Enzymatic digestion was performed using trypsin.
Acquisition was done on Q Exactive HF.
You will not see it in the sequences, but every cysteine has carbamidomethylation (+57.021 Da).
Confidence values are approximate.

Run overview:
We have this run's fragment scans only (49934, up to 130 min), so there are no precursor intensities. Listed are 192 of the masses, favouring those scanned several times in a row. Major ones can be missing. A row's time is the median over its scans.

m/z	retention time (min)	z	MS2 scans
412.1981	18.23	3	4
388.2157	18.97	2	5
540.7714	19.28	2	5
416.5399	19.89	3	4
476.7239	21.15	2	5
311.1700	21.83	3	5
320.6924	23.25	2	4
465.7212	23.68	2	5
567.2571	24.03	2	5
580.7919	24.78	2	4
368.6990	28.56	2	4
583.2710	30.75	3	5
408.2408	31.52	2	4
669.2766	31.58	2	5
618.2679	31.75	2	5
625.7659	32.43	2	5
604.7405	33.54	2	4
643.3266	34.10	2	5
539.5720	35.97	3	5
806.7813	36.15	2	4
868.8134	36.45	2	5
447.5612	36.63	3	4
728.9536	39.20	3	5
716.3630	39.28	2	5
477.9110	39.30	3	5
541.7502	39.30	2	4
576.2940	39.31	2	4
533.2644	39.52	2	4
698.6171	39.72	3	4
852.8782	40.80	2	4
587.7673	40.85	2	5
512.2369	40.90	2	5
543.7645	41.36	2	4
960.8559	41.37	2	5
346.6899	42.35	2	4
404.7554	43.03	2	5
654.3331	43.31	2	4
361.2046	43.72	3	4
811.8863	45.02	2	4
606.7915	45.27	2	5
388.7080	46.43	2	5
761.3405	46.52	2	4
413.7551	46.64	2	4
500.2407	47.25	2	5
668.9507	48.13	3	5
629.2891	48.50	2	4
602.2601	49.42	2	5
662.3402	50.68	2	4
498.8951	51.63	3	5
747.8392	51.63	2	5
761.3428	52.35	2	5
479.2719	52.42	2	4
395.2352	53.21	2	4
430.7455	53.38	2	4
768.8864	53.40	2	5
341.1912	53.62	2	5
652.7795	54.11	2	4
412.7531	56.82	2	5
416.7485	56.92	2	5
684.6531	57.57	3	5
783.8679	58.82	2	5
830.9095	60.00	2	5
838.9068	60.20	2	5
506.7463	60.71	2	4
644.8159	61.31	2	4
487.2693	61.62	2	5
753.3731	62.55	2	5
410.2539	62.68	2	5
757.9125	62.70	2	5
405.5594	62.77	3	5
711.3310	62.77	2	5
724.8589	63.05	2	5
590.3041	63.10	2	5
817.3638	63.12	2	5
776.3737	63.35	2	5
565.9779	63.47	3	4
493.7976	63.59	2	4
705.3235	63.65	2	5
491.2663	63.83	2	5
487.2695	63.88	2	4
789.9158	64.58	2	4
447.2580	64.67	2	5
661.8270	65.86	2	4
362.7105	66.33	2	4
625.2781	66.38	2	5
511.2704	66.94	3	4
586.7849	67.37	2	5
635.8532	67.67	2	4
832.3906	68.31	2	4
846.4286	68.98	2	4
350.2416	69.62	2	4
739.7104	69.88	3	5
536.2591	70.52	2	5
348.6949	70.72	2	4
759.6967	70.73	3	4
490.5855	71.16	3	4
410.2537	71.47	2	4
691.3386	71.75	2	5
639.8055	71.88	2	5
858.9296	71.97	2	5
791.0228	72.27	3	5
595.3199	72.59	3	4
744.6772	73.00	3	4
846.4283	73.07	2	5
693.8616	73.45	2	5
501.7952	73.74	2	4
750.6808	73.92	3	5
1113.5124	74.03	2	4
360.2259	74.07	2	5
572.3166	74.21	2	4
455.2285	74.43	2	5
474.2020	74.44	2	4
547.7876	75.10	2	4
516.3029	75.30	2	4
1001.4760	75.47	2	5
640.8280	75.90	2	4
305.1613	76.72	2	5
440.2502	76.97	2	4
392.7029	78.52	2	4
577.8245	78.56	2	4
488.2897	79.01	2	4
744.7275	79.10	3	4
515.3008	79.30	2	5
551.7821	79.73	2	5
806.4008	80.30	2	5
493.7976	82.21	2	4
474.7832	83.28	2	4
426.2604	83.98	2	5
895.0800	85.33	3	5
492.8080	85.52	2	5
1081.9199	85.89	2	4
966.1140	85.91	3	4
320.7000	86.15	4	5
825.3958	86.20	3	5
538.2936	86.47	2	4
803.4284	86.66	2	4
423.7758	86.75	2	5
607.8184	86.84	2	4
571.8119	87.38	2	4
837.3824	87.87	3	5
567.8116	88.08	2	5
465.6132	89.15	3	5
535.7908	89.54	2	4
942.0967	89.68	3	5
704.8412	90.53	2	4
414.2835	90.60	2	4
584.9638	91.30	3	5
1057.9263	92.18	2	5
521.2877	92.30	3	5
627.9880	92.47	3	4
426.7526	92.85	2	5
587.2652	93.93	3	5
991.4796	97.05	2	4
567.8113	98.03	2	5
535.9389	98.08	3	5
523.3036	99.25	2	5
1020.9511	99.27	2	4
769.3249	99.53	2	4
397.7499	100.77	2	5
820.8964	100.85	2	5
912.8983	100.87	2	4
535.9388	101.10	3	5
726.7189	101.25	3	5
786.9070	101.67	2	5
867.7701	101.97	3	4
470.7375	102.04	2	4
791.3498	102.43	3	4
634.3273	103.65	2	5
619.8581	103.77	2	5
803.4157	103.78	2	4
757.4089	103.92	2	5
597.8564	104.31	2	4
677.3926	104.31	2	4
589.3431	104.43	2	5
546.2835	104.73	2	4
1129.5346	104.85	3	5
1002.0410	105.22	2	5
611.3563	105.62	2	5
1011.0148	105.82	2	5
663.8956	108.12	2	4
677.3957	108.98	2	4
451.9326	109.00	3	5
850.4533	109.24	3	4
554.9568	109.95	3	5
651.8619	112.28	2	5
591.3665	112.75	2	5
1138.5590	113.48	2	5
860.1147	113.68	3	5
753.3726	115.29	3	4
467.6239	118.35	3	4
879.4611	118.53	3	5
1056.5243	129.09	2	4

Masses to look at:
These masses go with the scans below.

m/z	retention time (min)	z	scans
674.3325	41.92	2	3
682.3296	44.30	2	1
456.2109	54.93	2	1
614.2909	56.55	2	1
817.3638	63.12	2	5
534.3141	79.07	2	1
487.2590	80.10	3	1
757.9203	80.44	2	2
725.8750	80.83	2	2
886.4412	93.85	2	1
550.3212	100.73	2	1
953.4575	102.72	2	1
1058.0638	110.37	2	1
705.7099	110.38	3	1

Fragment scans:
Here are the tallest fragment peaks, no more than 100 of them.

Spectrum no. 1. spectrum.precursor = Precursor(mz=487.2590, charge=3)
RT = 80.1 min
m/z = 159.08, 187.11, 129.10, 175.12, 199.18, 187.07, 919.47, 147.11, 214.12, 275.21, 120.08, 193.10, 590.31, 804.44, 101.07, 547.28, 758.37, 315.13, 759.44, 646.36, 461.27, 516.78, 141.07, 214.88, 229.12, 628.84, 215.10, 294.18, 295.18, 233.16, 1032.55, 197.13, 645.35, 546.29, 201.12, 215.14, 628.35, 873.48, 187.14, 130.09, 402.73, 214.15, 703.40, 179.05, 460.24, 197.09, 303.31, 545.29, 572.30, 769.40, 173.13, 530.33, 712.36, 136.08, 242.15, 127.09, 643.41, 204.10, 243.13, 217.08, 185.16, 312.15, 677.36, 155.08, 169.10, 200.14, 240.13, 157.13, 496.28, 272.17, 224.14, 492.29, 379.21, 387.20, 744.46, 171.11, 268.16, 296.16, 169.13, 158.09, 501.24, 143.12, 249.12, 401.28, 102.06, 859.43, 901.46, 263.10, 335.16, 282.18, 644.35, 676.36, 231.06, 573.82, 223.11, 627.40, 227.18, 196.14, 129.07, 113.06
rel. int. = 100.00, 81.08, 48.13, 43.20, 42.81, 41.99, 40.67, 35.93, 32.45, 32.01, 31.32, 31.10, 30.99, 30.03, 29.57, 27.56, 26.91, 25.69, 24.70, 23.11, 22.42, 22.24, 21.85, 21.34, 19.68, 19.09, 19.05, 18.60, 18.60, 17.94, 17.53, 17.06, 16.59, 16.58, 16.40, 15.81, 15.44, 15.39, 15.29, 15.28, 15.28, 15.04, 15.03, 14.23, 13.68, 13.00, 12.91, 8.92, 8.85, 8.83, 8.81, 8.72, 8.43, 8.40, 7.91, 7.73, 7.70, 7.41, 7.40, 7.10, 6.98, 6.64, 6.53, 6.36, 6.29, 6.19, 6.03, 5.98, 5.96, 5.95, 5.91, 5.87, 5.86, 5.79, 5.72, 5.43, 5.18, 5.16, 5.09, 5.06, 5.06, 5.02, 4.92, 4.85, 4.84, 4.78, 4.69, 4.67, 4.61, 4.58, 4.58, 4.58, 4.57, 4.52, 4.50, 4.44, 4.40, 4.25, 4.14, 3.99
Ion assignments: 101.07 is imm. Q | 102.06 is imm. E | 129.10 is y1-H2O | 130.09 is y1-NH3 | 147.11 is y1 | 159.08 is a2 | 187.07 is b2 | 275.21 is y2 | 315.13 is b3 | 402.73 is y7(2+) | 460.24 is y8(2+) | 461.27 is y4 | 516.78 is y9(2+) | 572.30 is y5-H2O | 590.31 is y5 | 628.35 is y11-H2O(2+) | 628.84 is y11-NH3(2+) | 703.40 is y6 | 804.44 is y7 | 901.46 is y8-H2O | 919.47 is y8 | 1032.55 is y9
What it could be:
* DAQLLDTLEGEKK, probability 0.99

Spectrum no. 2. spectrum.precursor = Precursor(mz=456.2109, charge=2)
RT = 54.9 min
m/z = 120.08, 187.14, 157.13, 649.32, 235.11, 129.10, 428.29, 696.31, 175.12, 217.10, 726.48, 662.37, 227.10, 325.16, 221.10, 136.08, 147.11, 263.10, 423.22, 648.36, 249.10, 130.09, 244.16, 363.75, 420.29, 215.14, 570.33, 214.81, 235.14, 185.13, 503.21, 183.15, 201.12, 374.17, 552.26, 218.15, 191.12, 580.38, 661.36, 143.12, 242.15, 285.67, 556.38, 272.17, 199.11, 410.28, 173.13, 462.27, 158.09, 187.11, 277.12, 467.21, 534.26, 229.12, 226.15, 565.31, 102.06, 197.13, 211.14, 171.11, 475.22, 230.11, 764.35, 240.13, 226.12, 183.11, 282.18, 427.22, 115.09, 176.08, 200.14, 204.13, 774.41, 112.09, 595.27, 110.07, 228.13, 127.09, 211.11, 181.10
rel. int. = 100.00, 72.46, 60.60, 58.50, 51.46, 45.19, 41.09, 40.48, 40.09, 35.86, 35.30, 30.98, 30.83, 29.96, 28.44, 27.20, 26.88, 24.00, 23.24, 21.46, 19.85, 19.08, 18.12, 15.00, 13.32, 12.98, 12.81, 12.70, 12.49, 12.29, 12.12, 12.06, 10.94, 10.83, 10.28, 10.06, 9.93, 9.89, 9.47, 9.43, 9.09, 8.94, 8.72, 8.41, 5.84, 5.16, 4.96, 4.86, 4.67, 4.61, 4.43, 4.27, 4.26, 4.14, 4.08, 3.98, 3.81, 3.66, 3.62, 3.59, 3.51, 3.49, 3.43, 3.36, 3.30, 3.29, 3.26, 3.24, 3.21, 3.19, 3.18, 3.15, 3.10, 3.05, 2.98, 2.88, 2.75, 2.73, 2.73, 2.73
Ion assignments: 102.06 is imm. E | 120.08 is imm. F | 129.10 is y1-H2O | 130.09 is y1-NH3 | 147.11 is y1 | 235.11 is a2 | 263.10 is b2 | 325.16 is y5(2+) | 374.17 is int PEF | 423.22 is y3 | 503.21 is int PEFE | 534.26 is y4-H2O | 552.26 is y4 | 649.32 is y5 | 764.35 is y6
What it could be:
* FDPEFEK, probability 0.70
* something unlisted, probability 0.30

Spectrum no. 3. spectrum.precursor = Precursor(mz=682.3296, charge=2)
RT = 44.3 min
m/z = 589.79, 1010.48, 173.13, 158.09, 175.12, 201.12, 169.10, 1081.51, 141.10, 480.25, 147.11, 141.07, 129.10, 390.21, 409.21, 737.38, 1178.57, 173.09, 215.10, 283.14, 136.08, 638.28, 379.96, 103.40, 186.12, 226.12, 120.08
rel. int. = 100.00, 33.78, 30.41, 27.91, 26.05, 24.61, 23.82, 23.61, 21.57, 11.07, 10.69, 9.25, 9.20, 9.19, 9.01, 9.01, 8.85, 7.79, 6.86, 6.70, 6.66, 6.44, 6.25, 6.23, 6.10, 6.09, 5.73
Ion assignments: 129.10 is y1-H2O | 141.10 is int AP-CO | 147.11 is y1 | 158.09 is a2 | 169.10 is int AP | 226.12 is int PAG | 283.14 is b3 | 409.21 is y3 | 480.25 is y4 | 589.79 is y12(2+) | 737.38 is y7 | 1010.48 is y10 | 1081.51 is y11 | 1178.57 is y12
What it could be:
* NAPAGSESAVAM(diox)VK, probability 0.85
* something unlisted, probability 0.15

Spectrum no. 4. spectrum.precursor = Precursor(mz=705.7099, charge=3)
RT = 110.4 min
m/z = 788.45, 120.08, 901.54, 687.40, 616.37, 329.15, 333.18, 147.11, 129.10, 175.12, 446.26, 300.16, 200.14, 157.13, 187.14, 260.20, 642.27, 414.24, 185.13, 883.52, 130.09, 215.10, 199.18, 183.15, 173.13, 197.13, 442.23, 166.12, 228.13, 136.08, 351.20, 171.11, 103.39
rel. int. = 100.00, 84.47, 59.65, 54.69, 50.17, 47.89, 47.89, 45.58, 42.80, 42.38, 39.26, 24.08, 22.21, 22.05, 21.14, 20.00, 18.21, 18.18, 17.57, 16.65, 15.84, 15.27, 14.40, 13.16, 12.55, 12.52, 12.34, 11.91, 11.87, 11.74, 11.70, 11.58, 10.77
Ion assignments: 129.10 is y1-H2O | 130.09 is y1-NH3 | 147.11 is y1 | 171.11 is int GL | 200.14 is int NL-CO | 215.10 is b2 | 228.13 is int NL | 300.16 is int LGE | 329.15 is b3 | 333.18 is y3 | 414.24 is a4 | 442.23 is b4 | 446.26 is y4 | 616.37 is y6 | 687.40 is y7 | 788.45 is y8 | 883.52 is y9-H2O | 901.54 is y9
What it could be:
* VDNLPTDSTASILTAGLLGEK, probability 0.99

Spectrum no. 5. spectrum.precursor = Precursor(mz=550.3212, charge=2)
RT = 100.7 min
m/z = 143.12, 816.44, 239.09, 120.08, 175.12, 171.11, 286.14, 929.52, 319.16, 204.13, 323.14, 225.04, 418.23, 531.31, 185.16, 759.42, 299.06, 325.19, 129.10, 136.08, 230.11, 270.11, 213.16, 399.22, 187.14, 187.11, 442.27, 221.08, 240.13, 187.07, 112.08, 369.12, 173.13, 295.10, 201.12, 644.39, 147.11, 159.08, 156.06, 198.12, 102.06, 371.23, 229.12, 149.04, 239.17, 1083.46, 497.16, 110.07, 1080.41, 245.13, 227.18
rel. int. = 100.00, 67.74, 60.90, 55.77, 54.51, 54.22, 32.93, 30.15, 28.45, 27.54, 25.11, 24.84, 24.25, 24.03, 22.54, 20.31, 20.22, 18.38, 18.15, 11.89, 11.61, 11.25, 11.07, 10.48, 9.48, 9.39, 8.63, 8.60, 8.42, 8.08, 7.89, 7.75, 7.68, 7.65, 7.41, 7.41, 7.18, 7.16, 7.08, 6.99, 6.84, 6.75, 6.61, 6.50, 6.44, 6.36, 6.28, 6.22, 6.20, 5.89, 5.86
Ion assignments: 129.10 is y1-H2O | 143.12 is a2 | 147.11 is y1 | 171.11 is b2 | 185.16 is int LV-CO | 187.11 is y2-NH3 | 201.12 is int DI-CO | 204.13 is y2 | 213.16 is int LV | 227.18 is int IL | 229.12 is int DI | 286.14 is int LGD | 319.16 is y3 | 399.22 is int ILGD | 418.23 is y4 | 531.31 is y5 | 644.39 is y6 | 759.42 is y7 | 816.44 is y8 | 929.52 is y9
What it could be:
* GILGDILVDGK, probability 0.99

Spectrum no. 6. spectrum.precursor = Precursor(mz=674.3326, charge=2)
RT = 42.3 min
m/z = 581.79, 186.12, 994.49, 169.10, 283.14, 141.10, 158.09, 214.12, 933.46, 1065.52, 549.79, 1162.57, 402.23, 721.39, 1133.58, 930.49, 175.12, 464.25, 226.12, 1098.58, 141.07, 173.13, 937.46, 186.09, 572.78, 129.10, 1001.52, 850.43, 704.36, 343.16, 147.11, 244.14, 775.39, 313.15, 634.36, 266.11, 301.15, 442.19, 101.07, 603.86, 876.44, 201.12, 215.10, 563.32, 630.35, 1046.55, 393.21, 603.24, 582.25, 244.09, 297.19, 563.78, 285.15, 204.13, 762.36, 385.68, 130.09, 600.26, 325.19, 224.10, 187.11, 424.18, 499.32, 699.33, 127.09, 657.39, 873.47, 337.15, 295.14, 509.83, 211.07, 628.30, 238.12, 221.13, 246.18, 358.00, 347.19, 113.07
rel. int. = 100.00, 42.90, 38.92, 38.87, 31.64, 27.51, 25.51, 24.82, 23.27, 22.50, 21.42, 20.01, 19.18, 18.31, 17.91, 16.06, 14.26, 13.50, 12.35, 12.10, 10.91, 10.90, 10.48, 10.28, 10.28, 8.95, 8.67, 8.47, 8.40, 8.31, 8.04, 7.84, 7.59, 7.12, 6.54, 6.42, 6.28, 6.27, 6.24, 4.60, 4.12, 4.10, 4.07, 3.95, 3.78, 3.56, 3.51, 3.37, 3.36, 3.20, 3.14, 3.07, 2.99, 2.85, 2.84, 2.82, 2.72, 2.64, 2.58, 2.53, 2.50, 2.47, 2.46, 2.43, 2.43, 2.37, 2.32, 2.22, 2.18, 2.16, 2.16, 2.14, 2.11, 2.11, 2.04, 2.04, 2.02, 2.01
Against scan 3, this peptide measures about 15.99 Da lighter. Shared peaks include scan 3's b3 and y1. Shifted by that mass: scan 3's y3 to 393.21, y4 to 464.25, y7 to 721.39, y10 to 994.49, y11 to 1065.52.
Ion assignments: 129.10 is y1-H2O | 130.09 is y1-NH3 | 141.10 is int AP-CO | 147.11 is y1 | 158.09 is a2 | 169.10 is int AP | 186.09 is b2 | 226.12 is int PAG | 246.18 is y2 | 266.11 is b3-NH3 | 283.14 is b3 | 313.15 is int PAGS | 337.15 is b4-NH3 | 393.21 is y3 | 442.19 is int PAGSE | 464.25 is y4 | 499.32 is y5-CH4SO | 549.79 is y12-CH4SO(2+) | 563.32 is y5 | 572.78 is y12-H2O(2+) | 581.79 is y12(2+) | 634.36 is y6 | 657.39 is y7-CH4SO | 721.39 is y7 | 850.43 is y8 | 930.49 is y10-CH4SO | 937.46 is y9 | 994.49 is y10 | 1001.52 is y11-CH4SO | 1065.52 is y11 | 1098.58 is y12-CH4SO | 1162.57 is y12
What it could be:
* NAPAGSESAVAM(ox)VK, probability 0.99

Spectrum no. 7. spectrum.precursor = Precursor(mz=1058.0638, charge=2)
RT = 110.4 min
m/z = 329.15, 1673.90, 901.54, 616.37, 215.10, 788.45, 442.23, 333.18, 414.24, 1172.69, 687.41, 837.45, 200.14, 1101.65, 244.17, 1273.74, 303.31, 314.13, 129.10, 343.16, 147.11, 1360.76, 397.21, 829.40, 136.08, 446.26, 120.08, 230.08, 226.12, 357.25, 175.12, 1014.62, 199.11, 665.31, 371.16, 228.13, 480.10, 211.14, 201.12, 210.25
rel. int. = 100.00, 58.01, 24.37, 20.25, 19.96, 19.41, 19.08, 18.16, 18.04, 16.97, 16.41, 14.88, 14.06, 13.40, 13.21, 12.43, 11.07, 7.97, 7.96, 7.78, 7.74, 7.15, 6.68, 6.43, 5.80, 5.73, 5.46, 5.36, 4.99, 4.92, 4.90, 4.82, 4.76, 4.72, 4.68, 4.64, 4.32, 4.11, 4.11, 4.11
Same neutral mass as scan 4, in a different charge state and at about the same time. Recurring here: scan 4's b4, y1, y3, y4, y6, y7, y8 and y9.
Ion assignments: 129.10 is y1-H2O | 147.11 is y1 | 199.11 is int PT | 200.14 is int NL-CO | 201.12 is int SI | 211.14 is int LP | 215.10 is b2 | 228.13 is int NL | 230.08 is int DN | 314.13 is int PTD | 329.15 is b3 | 333.18 is y3 | 343.16 is int DNL | 414.24 is a4 | 442.23 is b4 | 446.26 is y4 | 616.37 is y6 | 687.41 is y7 | 788.45 is y8 | 837.45 is y17(2+) | 901.54 is y9 | 1014.62 is y10 | 1101.65 is y11 | 1172.69 is y12 | 1273.74 is y13 | 1360.76 is y14 | 1673.90 is y17
What it could be:
* VDNLPTDSTASILTAGLLGEK, probability 0.99

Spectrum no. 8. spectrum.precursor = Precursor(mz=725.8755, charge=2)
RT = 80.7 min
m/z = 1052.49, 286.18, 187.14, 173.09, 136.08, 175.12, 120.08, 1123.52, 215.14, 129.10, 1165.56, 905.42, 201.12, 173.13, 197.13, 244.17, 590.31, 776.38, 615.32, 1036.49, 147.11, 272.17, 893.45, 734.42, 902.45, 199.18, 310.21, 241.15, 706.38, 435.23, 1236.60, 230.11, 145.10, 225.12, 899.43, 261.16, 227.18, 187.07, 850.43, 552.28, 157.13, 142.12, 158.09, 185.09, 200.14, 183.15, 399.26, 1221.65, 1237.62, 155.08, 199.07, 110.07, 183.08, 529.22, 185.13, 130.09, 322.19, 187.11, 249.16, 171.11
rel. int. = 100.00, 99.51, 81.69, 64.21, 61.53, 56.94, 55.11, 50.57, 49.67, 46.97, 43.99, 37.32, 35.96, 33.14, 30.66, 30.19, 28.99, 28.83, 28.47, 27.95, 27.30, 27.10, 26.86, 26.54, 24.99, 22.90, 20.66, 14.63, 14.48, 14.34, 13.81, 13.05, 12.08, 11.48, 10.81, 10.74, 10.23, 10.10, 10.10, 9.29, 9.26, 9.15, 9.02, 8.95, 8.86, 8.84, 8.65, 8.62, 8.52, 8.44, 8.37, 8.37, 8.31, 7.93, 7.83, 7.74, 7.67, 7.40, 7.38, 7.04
Ion assignments: 120.08 is imm. F | 129.10 is y1-H2O | 130.09 is y1-NH3 | 145.10 is a2 | 147.11 is y1 | 155.08 is b2-H2O | 173.09 is b2 | 286.18 is b3 | 399.26 is b4 | 590.31 is y6 | 776.38 is y8 | 905.42 is y9 | 1052.49 is y10 | 1165.56 is y11
What it could be:
* TAIIFEADGGEVTK, probability 0.99

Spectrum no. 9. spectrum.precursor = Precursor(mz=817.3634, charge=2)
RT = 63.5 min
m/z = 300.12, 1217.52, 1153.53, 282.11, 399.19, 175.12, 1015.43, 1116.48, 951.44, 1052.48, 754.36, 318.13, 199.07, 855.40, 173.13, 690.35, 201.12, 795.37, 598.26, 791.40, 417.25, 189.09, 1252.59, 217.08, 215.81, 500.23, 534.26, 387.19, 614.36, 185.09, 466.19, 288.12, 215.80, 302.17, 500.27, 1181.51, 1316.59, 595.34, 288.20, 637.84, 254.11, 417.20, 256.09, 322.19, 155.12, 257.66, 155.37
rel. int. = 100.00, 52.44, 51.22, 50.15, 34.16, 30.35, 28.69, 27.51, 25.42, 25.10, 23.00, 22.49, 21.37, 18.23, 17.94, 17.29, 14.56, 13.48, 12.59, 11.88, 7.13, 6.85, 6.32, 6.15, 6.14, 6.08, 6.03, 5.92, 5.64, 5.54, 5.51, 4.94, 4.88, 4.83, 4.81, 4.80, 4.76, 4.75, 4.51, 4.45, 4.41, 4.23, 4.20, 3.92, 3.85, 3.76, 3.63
Ion assignments: 173.13 is int TV-CO | 175.12 is y1 | 189.09 is a2 | 199.07 is b2-H2O | 201.12 is int TV | 217.08 is b2 | 300.12 is b3-H2O | 302.17 is int TTV | 318.13 is b3 | 322.19 is y2 | 387.19 is int TGVE | 399.19 is b4-H2O | 417.20 is b4 | 500.23 is b5-H2O | 534.26 is y4-CH4SO | 598.26 is y4 | 690.35 is y6-CH4SO | 754.36 is y6 | 791.40 is y7-CH4SO | 855.40 is y7 | 951.44 is y8-CH4SO | 1015.43 is y8 | 1052.48 is y9-CH4SO | 1116.48 is y9 | 1153.53 is y10-CH4SO | 1217.52 is y10 | 1252.59 is y11-CH4SO | 1316.59 is y11
What it could be:
* DTTVTTCTGVEM(ox)FR, probability 0.99

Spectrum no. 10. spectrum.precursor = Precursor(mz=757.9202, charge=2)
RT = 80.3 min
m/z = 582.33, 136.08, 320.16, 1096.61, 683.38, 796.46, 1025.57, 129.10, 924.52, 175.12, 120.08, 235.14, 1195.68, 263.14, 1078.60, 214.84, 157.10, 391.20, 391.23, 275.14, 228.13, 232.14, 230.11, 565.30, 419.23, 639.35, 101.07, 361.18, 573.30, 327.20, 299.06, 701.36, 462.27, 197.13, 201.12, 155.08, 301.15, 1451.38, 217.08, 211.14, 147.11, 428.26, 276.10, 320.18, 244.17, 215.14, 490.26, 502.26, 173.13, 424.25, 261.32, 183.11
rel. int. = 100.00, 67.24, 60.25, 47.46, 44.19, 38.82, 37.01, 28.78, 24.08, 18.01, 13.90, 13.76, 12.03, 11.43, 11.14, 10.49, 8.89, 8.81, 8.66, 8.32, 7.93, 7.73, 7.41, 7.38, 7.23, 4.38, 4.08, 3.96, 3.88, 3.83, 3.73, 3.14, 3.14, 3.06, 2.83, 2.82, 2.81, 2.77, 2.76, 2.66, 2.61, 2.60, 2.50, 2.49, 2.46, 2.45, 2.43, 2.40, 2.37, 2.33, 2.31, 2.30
Ion assignments: 101.07 is imm. Q | 129.10 is a2 | 136.08 is imm. Y | 155.08 is int PG | 157.10 is b2 | 175.12 is y1 | 197.13 is int PV | 215.14 is int LT | 230.11 is int TQ | 232.14 is y2 | 235.14 is int VY-CO | 263.14 is int VY | 301.15 is int ATQ | 320.16 is b3 | 391.23 is a4 | 419.23 is b4 | 428.26 is y4 | 462.27 is a5 | 490.26 is b5 | 565.30 is y6-NH3 | 573.30 is b6-H2O | 582.33 is y6 | 683.38 is y7 | 701.36 is b7-H2O | 796.46 is y8 | 924.52 is y9 | 1025.57 is y10 | 1078.60 is y11-H2O | 1096.61 is y11 | 1195.68 is y12
What it could be:
* GVYVATQLTPGPVGR, probability 0.99

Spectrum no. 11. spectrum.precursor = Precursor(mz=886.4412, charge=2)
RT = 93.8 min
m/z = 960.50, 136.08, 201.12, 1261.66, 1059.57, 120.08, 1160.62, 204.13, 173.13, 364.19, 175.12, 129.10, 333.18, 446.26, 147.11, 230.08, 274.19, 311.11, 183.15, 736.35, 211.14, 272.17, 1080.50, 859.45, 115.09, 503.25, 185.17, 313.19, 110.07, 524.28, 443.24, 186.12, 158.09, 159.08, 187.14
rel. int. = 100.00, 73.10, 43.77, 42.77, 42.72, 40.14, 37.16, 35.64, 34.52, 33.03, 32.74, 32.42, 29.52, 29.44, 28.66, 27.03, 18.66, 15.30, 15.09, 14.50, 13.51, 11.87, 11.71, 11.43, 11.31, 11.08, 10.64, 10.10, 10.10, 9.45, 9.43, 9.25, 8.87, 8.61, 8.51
Ion assignments: 129.10 is y1-H2O | 136.08 is imm. Y | 147.11 is y1 | 173.13 is a2 | 186.12 is y2-H2O | 201.12 is b2 | 204.13 is y2 | 311.11 is int YM(ox) | 333.18 is y3 | 364.19 is b3 | 446.26 is y4 | 859.45 is y8 | 960.50 is y9 | 1059.57 is y10 | 1160.62 is y11 | 1261.66 is y12
What it could be:
* SLYM(ox)TTVTADNILEGK, probability 0.99

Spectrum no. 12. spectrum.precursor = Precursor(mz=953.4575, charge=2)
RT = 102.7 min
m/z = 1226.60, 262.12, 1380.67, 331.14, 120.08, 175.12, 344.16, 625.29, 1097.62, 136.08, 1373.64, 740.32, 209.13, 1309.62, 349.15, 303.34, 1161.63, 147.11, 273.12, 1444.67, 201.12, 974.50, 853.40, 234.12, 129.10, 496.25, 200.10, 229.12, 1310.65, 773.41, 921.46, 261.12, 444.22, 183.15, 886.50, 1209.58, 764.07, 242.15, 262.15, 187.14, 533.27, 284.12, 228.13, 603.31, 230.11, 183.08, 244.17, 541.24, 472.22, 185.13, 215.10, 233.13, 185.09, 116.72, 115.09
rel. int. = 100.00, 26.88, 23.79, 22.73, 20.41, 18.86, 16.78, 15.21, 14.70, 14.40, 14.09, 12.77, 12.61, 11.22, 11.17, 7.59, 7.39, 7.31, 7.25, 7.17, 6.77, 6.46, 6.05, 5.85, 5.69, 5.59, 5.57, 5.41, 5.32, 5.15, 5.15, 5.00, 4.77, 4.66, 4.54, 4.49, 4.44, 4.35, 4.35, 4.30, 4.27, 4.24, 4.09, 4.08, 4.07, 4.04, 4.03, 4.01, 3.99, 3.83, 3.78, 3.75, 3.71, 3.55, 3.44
Ion assignments: 120.08 is imm. F | 136.08 is imm. Y | 175.12 is y1 | 185.13 is int LA | 201.12 is int SL | 229.12 is int ID | 233.13 is int PY-CO | 234.12 is a2 | 261.12 is int PY | 262.12 is b2 | 331.14 is b3-H2O | 349.15 is b3 | 444.22 is b4-H2O | 496.25 is y4 | 533.27 is b5 | 625.29 is y5 | 740.32 is y6 | 853.40 is y7 | 1209.58 is y10-NH3 | 1226.60 is y10 | 1373.64 is y11 | 1380.67 is y12-CH4SO | 1444.67 is y12
What it could be:
* NFSLAM(ox)PYLIDEGYTR, probability 0.99

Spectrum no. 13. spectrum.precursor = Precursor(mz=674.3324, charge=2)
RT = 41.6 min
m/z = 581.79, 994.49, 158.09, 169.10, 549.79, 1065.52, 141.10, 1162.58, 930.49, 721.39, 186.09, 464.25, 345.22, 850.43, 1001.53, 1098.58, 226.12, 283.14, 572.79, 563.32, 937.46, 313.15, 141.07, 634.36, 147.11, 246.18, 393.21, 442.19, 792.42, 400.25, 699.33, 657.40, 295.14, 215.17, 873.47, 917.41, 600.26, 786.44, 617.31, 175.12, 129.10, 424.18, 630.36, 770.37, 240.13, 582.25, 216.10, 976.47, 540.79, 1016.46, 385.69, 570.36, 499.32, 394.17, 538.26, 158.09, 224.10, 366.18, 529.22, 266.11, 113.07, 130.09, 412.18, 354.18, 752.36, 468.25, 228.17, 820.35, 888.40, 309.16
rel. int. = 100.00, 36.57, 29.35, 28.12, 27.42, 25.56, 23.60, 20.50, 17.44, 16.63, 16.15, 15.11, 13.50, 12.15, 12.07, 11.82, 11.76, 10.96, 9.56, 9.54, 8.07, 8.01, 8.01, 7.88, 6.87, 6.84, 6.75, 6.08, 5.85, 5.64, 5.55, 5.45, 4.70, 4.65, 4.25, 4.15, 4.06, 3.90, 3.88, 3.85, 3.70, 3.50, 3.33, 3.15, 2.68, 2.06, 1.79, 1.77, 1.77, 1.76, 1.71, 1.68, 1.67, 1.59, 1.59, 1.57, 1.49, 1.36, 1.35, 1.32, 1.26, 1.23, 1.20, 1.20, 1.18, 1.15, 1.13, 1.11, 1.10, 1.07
Same precursor as scan 6. Shared peaks include that scan's y6, y7, y8, y9, y10, y11, y12 and y12(2+).
Ion assignments: 129.10 is y1-H2O | 130.09 is y1-NH3 | 141.10 is int AP-CO | 147.11 is y1 | 158.09 is a2 | 169.10 is int AP | 186.09 is b2 | 216.10 is int AGS | 226.12 is int PAG | 228.17 is y2-H2O | 240.13 is int APA | 246.18 is y2 | 266.11 is b3-NH3 | 283.14 is b3 | 313.15 is int PAGS | 354.18 is b4 | 393.21 is y3 | 394.17 is b5-NH3 | 400.25 is y4-CH4SO | 442.19 is int PAGSE | 464.25 is y4 | 499.32 is y5-CH4SO | 529.22 is int PAGSES | 549.79 is y12-CH4SO(2+) | 563.32 is y5 | 570.36 is y6-CH4SO | 572.79 is y12-H2O(2+) | 581.79 is y12(2+) | 617.31 is y13(2+) | 634.36 is y6 | 721.39 is y7 | 786.44 is y8-CH4SO | 850.43 is y8 | 873.47 is y9-CH4SO | 930.49 is y10-CH4SO | 937.46 is y9 | 976.47 is y10-H2O | 994.49 is y10 | 1001.53 is y11-CH4SO | 1065.52 is y11 | 1098.58 is y12-CH4SO | 1162.58 is y12
What it could be:
* NAPAGSESAVAM(ox)VK, probability 0.99

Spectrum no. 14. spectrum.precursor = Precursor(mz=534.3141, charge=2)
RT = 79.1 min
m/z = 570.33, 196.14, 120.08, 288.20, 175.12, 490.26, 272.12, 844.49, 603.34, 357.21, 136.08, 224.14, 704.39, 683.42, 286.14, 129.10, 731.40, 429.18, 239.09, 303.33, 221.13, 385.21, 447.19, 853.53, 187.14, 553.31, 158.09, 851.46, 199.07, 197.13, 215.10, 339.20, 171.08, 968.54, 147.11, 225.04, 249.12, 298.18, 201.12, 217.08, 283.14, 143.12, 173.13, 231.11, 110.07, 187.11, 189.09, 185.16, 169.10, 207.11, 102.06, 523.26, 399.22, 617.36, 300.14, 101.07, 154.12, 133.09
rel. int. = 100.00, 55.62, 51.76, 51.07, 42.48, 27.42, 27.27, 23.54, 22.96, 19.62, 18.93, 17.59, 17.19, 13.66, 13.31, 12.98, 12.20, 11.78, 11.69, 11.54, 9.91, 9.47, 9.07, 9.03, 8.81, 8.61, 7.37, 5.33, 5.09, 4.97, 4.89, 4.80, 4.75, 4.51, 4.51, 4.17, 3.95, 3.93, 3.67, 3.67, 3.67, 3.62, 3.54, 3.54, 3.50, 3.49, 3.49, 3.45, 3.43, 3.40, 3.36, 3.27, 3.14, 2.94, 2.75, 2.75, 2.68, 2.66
Ion assignments: 101.07 is imm. Q | 158.09 is y1-NH3 | 175.12 is y1 | 187.11 is a2 | 215.10 is b2 | 272.12 is b3 | 283.14 is int PGQ | 286.14 is int DGL | 288.20 is y2 | 357.21 is a4 | 385.21 is b4 | 399.22 is int DGLI | 553.31 is y5-NH3 | 570.33 is y5 | 683.42 is y6 | 853.53 is y8 | 968.54 is y9
What it could be:
* VDGLIPGQLR, probability 0.99

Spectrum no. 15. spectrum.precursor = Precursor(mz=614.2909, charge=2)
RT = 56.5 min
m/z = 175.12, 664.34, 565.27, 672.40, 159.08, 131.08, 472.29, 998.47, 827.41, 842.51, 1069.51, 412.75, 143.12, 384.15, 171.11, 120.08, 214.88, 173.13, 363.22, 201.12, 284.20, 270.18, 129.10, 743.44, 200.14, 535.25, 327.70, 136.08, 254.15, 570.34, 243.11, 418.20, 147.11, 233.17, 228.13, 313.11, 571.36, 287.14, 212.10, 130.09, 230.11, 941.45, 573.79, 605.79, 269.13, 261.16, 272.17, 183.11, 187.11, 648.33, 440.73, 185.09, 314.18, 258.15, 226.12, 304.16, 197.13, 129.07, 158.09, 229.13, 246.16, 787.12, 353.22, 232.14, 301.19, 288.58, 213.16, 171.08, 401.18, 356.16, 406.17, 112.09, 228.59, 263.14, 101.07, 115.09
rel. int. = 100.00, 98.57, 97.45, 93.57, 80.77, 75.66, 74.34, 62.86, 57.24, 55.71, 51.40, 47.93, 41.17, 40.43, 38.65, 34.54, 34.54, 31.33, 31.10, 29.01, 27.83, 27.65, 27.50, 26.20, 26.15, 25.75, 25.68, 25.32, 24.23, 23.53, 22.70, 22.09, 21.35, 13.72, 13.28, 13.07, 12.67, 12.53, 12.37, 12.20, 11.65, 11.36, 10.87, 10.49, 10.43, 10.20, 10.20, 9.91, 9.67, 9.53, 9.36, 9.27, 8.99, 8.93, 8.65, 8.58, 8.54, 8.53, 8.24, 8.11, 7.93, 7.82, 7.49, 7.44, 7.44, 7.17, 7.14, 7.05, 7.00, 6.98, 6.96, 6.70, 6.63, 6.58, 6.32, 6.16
Ion assignments: 101.07 is int AG-CO | 112.09 is imm. R-NH3 | 120.08 is imm. F | 129.07 is int AG | 131.08 is a2 | 136.08 is imm. Y | 158.09 is y1-NH3 | 159.08 is b2 | 175.12 is y1 | 212.10 is b3-H2O | 230.11 is b3 | 243.11 is int AGN | 263.14 is int YV | 269.13 is b4-H2O | 287.14 is b4 | 304.16 is y2 | 384.15 is b5-NH3 | 401.18 is b5 | 406.17 is int AGNY | 418.20 is y3 | 565.27 is y4 | 664.34 is y5 | 827.41 is y6 | 941.45 is y7 | 998.47 is y8 | 1069.51 is y9
What it could be:
* SAAGNYVFNER, probability 0.99

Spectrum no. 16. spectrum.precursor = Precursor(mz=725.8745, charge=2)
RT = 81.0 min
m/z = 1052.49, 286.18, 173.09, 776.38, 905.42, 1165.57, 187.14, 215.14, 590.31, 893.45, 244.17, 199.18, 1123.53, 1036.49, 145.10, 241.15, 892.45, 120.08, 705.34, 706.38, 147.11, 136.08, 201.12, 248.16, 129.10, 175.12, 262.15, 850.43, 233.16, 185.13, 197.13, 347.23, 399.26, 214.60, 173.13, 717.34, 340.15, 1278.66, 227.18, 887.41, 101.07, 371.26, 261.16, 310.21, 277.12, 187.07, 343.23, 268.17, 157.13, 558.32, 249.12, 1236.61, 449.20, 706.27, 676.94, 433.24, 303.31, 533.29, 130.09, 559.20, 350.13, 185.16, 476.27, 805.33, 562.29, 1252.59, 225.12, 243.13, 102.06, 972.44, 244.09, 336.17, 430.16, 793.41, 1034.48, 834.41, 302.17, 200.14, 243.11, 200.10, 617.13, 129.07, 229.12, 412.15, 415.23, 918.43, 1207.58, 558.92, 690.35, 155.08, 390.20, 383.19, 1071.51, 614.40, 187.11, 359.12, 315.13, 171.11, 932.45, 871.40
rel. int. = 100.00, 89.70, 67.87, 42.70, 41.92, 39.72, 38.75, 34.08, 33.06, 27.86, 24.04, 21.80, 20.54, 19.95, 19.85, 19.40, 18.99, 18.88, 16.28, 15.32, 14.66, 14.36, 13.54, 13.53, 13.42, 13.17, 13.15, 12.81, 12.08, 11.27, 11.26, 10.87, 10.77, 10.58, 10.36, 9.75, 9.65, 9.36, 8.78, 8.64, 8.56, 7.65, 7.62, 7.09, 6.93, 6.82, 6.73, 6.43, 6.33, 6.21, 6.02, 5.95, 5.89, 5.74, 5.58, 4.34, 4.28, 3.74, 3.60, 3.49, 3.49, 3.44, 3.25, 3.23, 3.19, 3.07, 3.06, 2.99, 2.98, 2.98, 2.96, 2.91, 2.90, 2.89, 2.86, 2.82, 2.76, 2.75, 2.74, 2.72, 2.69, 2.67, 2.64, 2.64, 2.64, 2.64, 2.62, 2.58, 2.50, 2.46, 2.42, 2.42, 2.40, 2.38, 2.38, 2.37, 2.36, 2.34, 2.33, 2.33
The same precursor as scan 8 and at about the same time. Shared peaks include that scan's b3, b4, y1, y6, y8, y9, y10 and y11.
Ion assignments: 102.06 is imm. E | 120.08 is imm. F | 129.10 is y1-H2O | 130.09 is y1-NH3 | 145.10 is a2 | 147.11 is y1 | 155.08 is b2-H2O | 157.13 is int AI-CO | 173.09 is b2 | 173.13 is int VT-CO | 185.13 is int AI | 187.07 is int AD | 199.18 is int II-CO | 201.12 is int VT | 227.18 is int II | 229.12 is int EV | 233.16 is int IF-CO | 244.09 is int ADG | 248.16 is y2 | 249.12 is int FE-CO | 261.16 is int IF | 268.17 is b3-H2O | 277.12 is int FE | 286.18 is b3 | 347.23 is y3 | 359.12 is int DGGE | 371.26 is a4 | 390.20 is int IFE | 399.26 is b4 | 476.27 is y4 | 533.29 is y5 | 590.31 is y6 | 705.34 is y7 | 776.38 is y8 | 887.41 is y9-H2O | 905.42 is y9 | 1034.48 is y10-H2O | 1052.49 is y10 | 1165.57 is y11 | 1278.66 is y12
What it could be:
* TAIIFEADGGEVTK, probability 0.99

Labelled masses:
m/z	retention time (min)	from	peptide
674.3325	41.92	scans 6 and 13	NAPAGSESAVAM(ox)VK
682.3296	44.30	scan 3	NAPAGSESAVAM(diox)VK
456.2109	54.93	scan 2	FDPEFEK (uncertain)
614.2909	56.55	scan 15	SAAGNYVFNER
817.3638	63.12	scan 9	DTTVTTCTGVEM(ox)FR
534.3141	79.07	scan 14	VDGLIPGQLR
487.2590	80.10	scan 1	DAQLLDTLEGEKK
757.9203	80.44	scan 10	GVYVATQLTPGPVGR
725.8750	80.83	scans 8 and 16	TAIIFEADGGEVTK
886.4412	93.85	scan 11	SLYM(ox)TTVTADNILEGK
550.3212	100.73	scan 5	GILGDILVDGK
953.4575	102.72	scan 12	NFSLAM(ox)PYLIDEGYTR
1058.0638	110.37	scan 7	VDNLPTDSTASILTAGLLGEK
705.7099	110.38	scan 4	VDNLPTDSTASILTAGLLGEK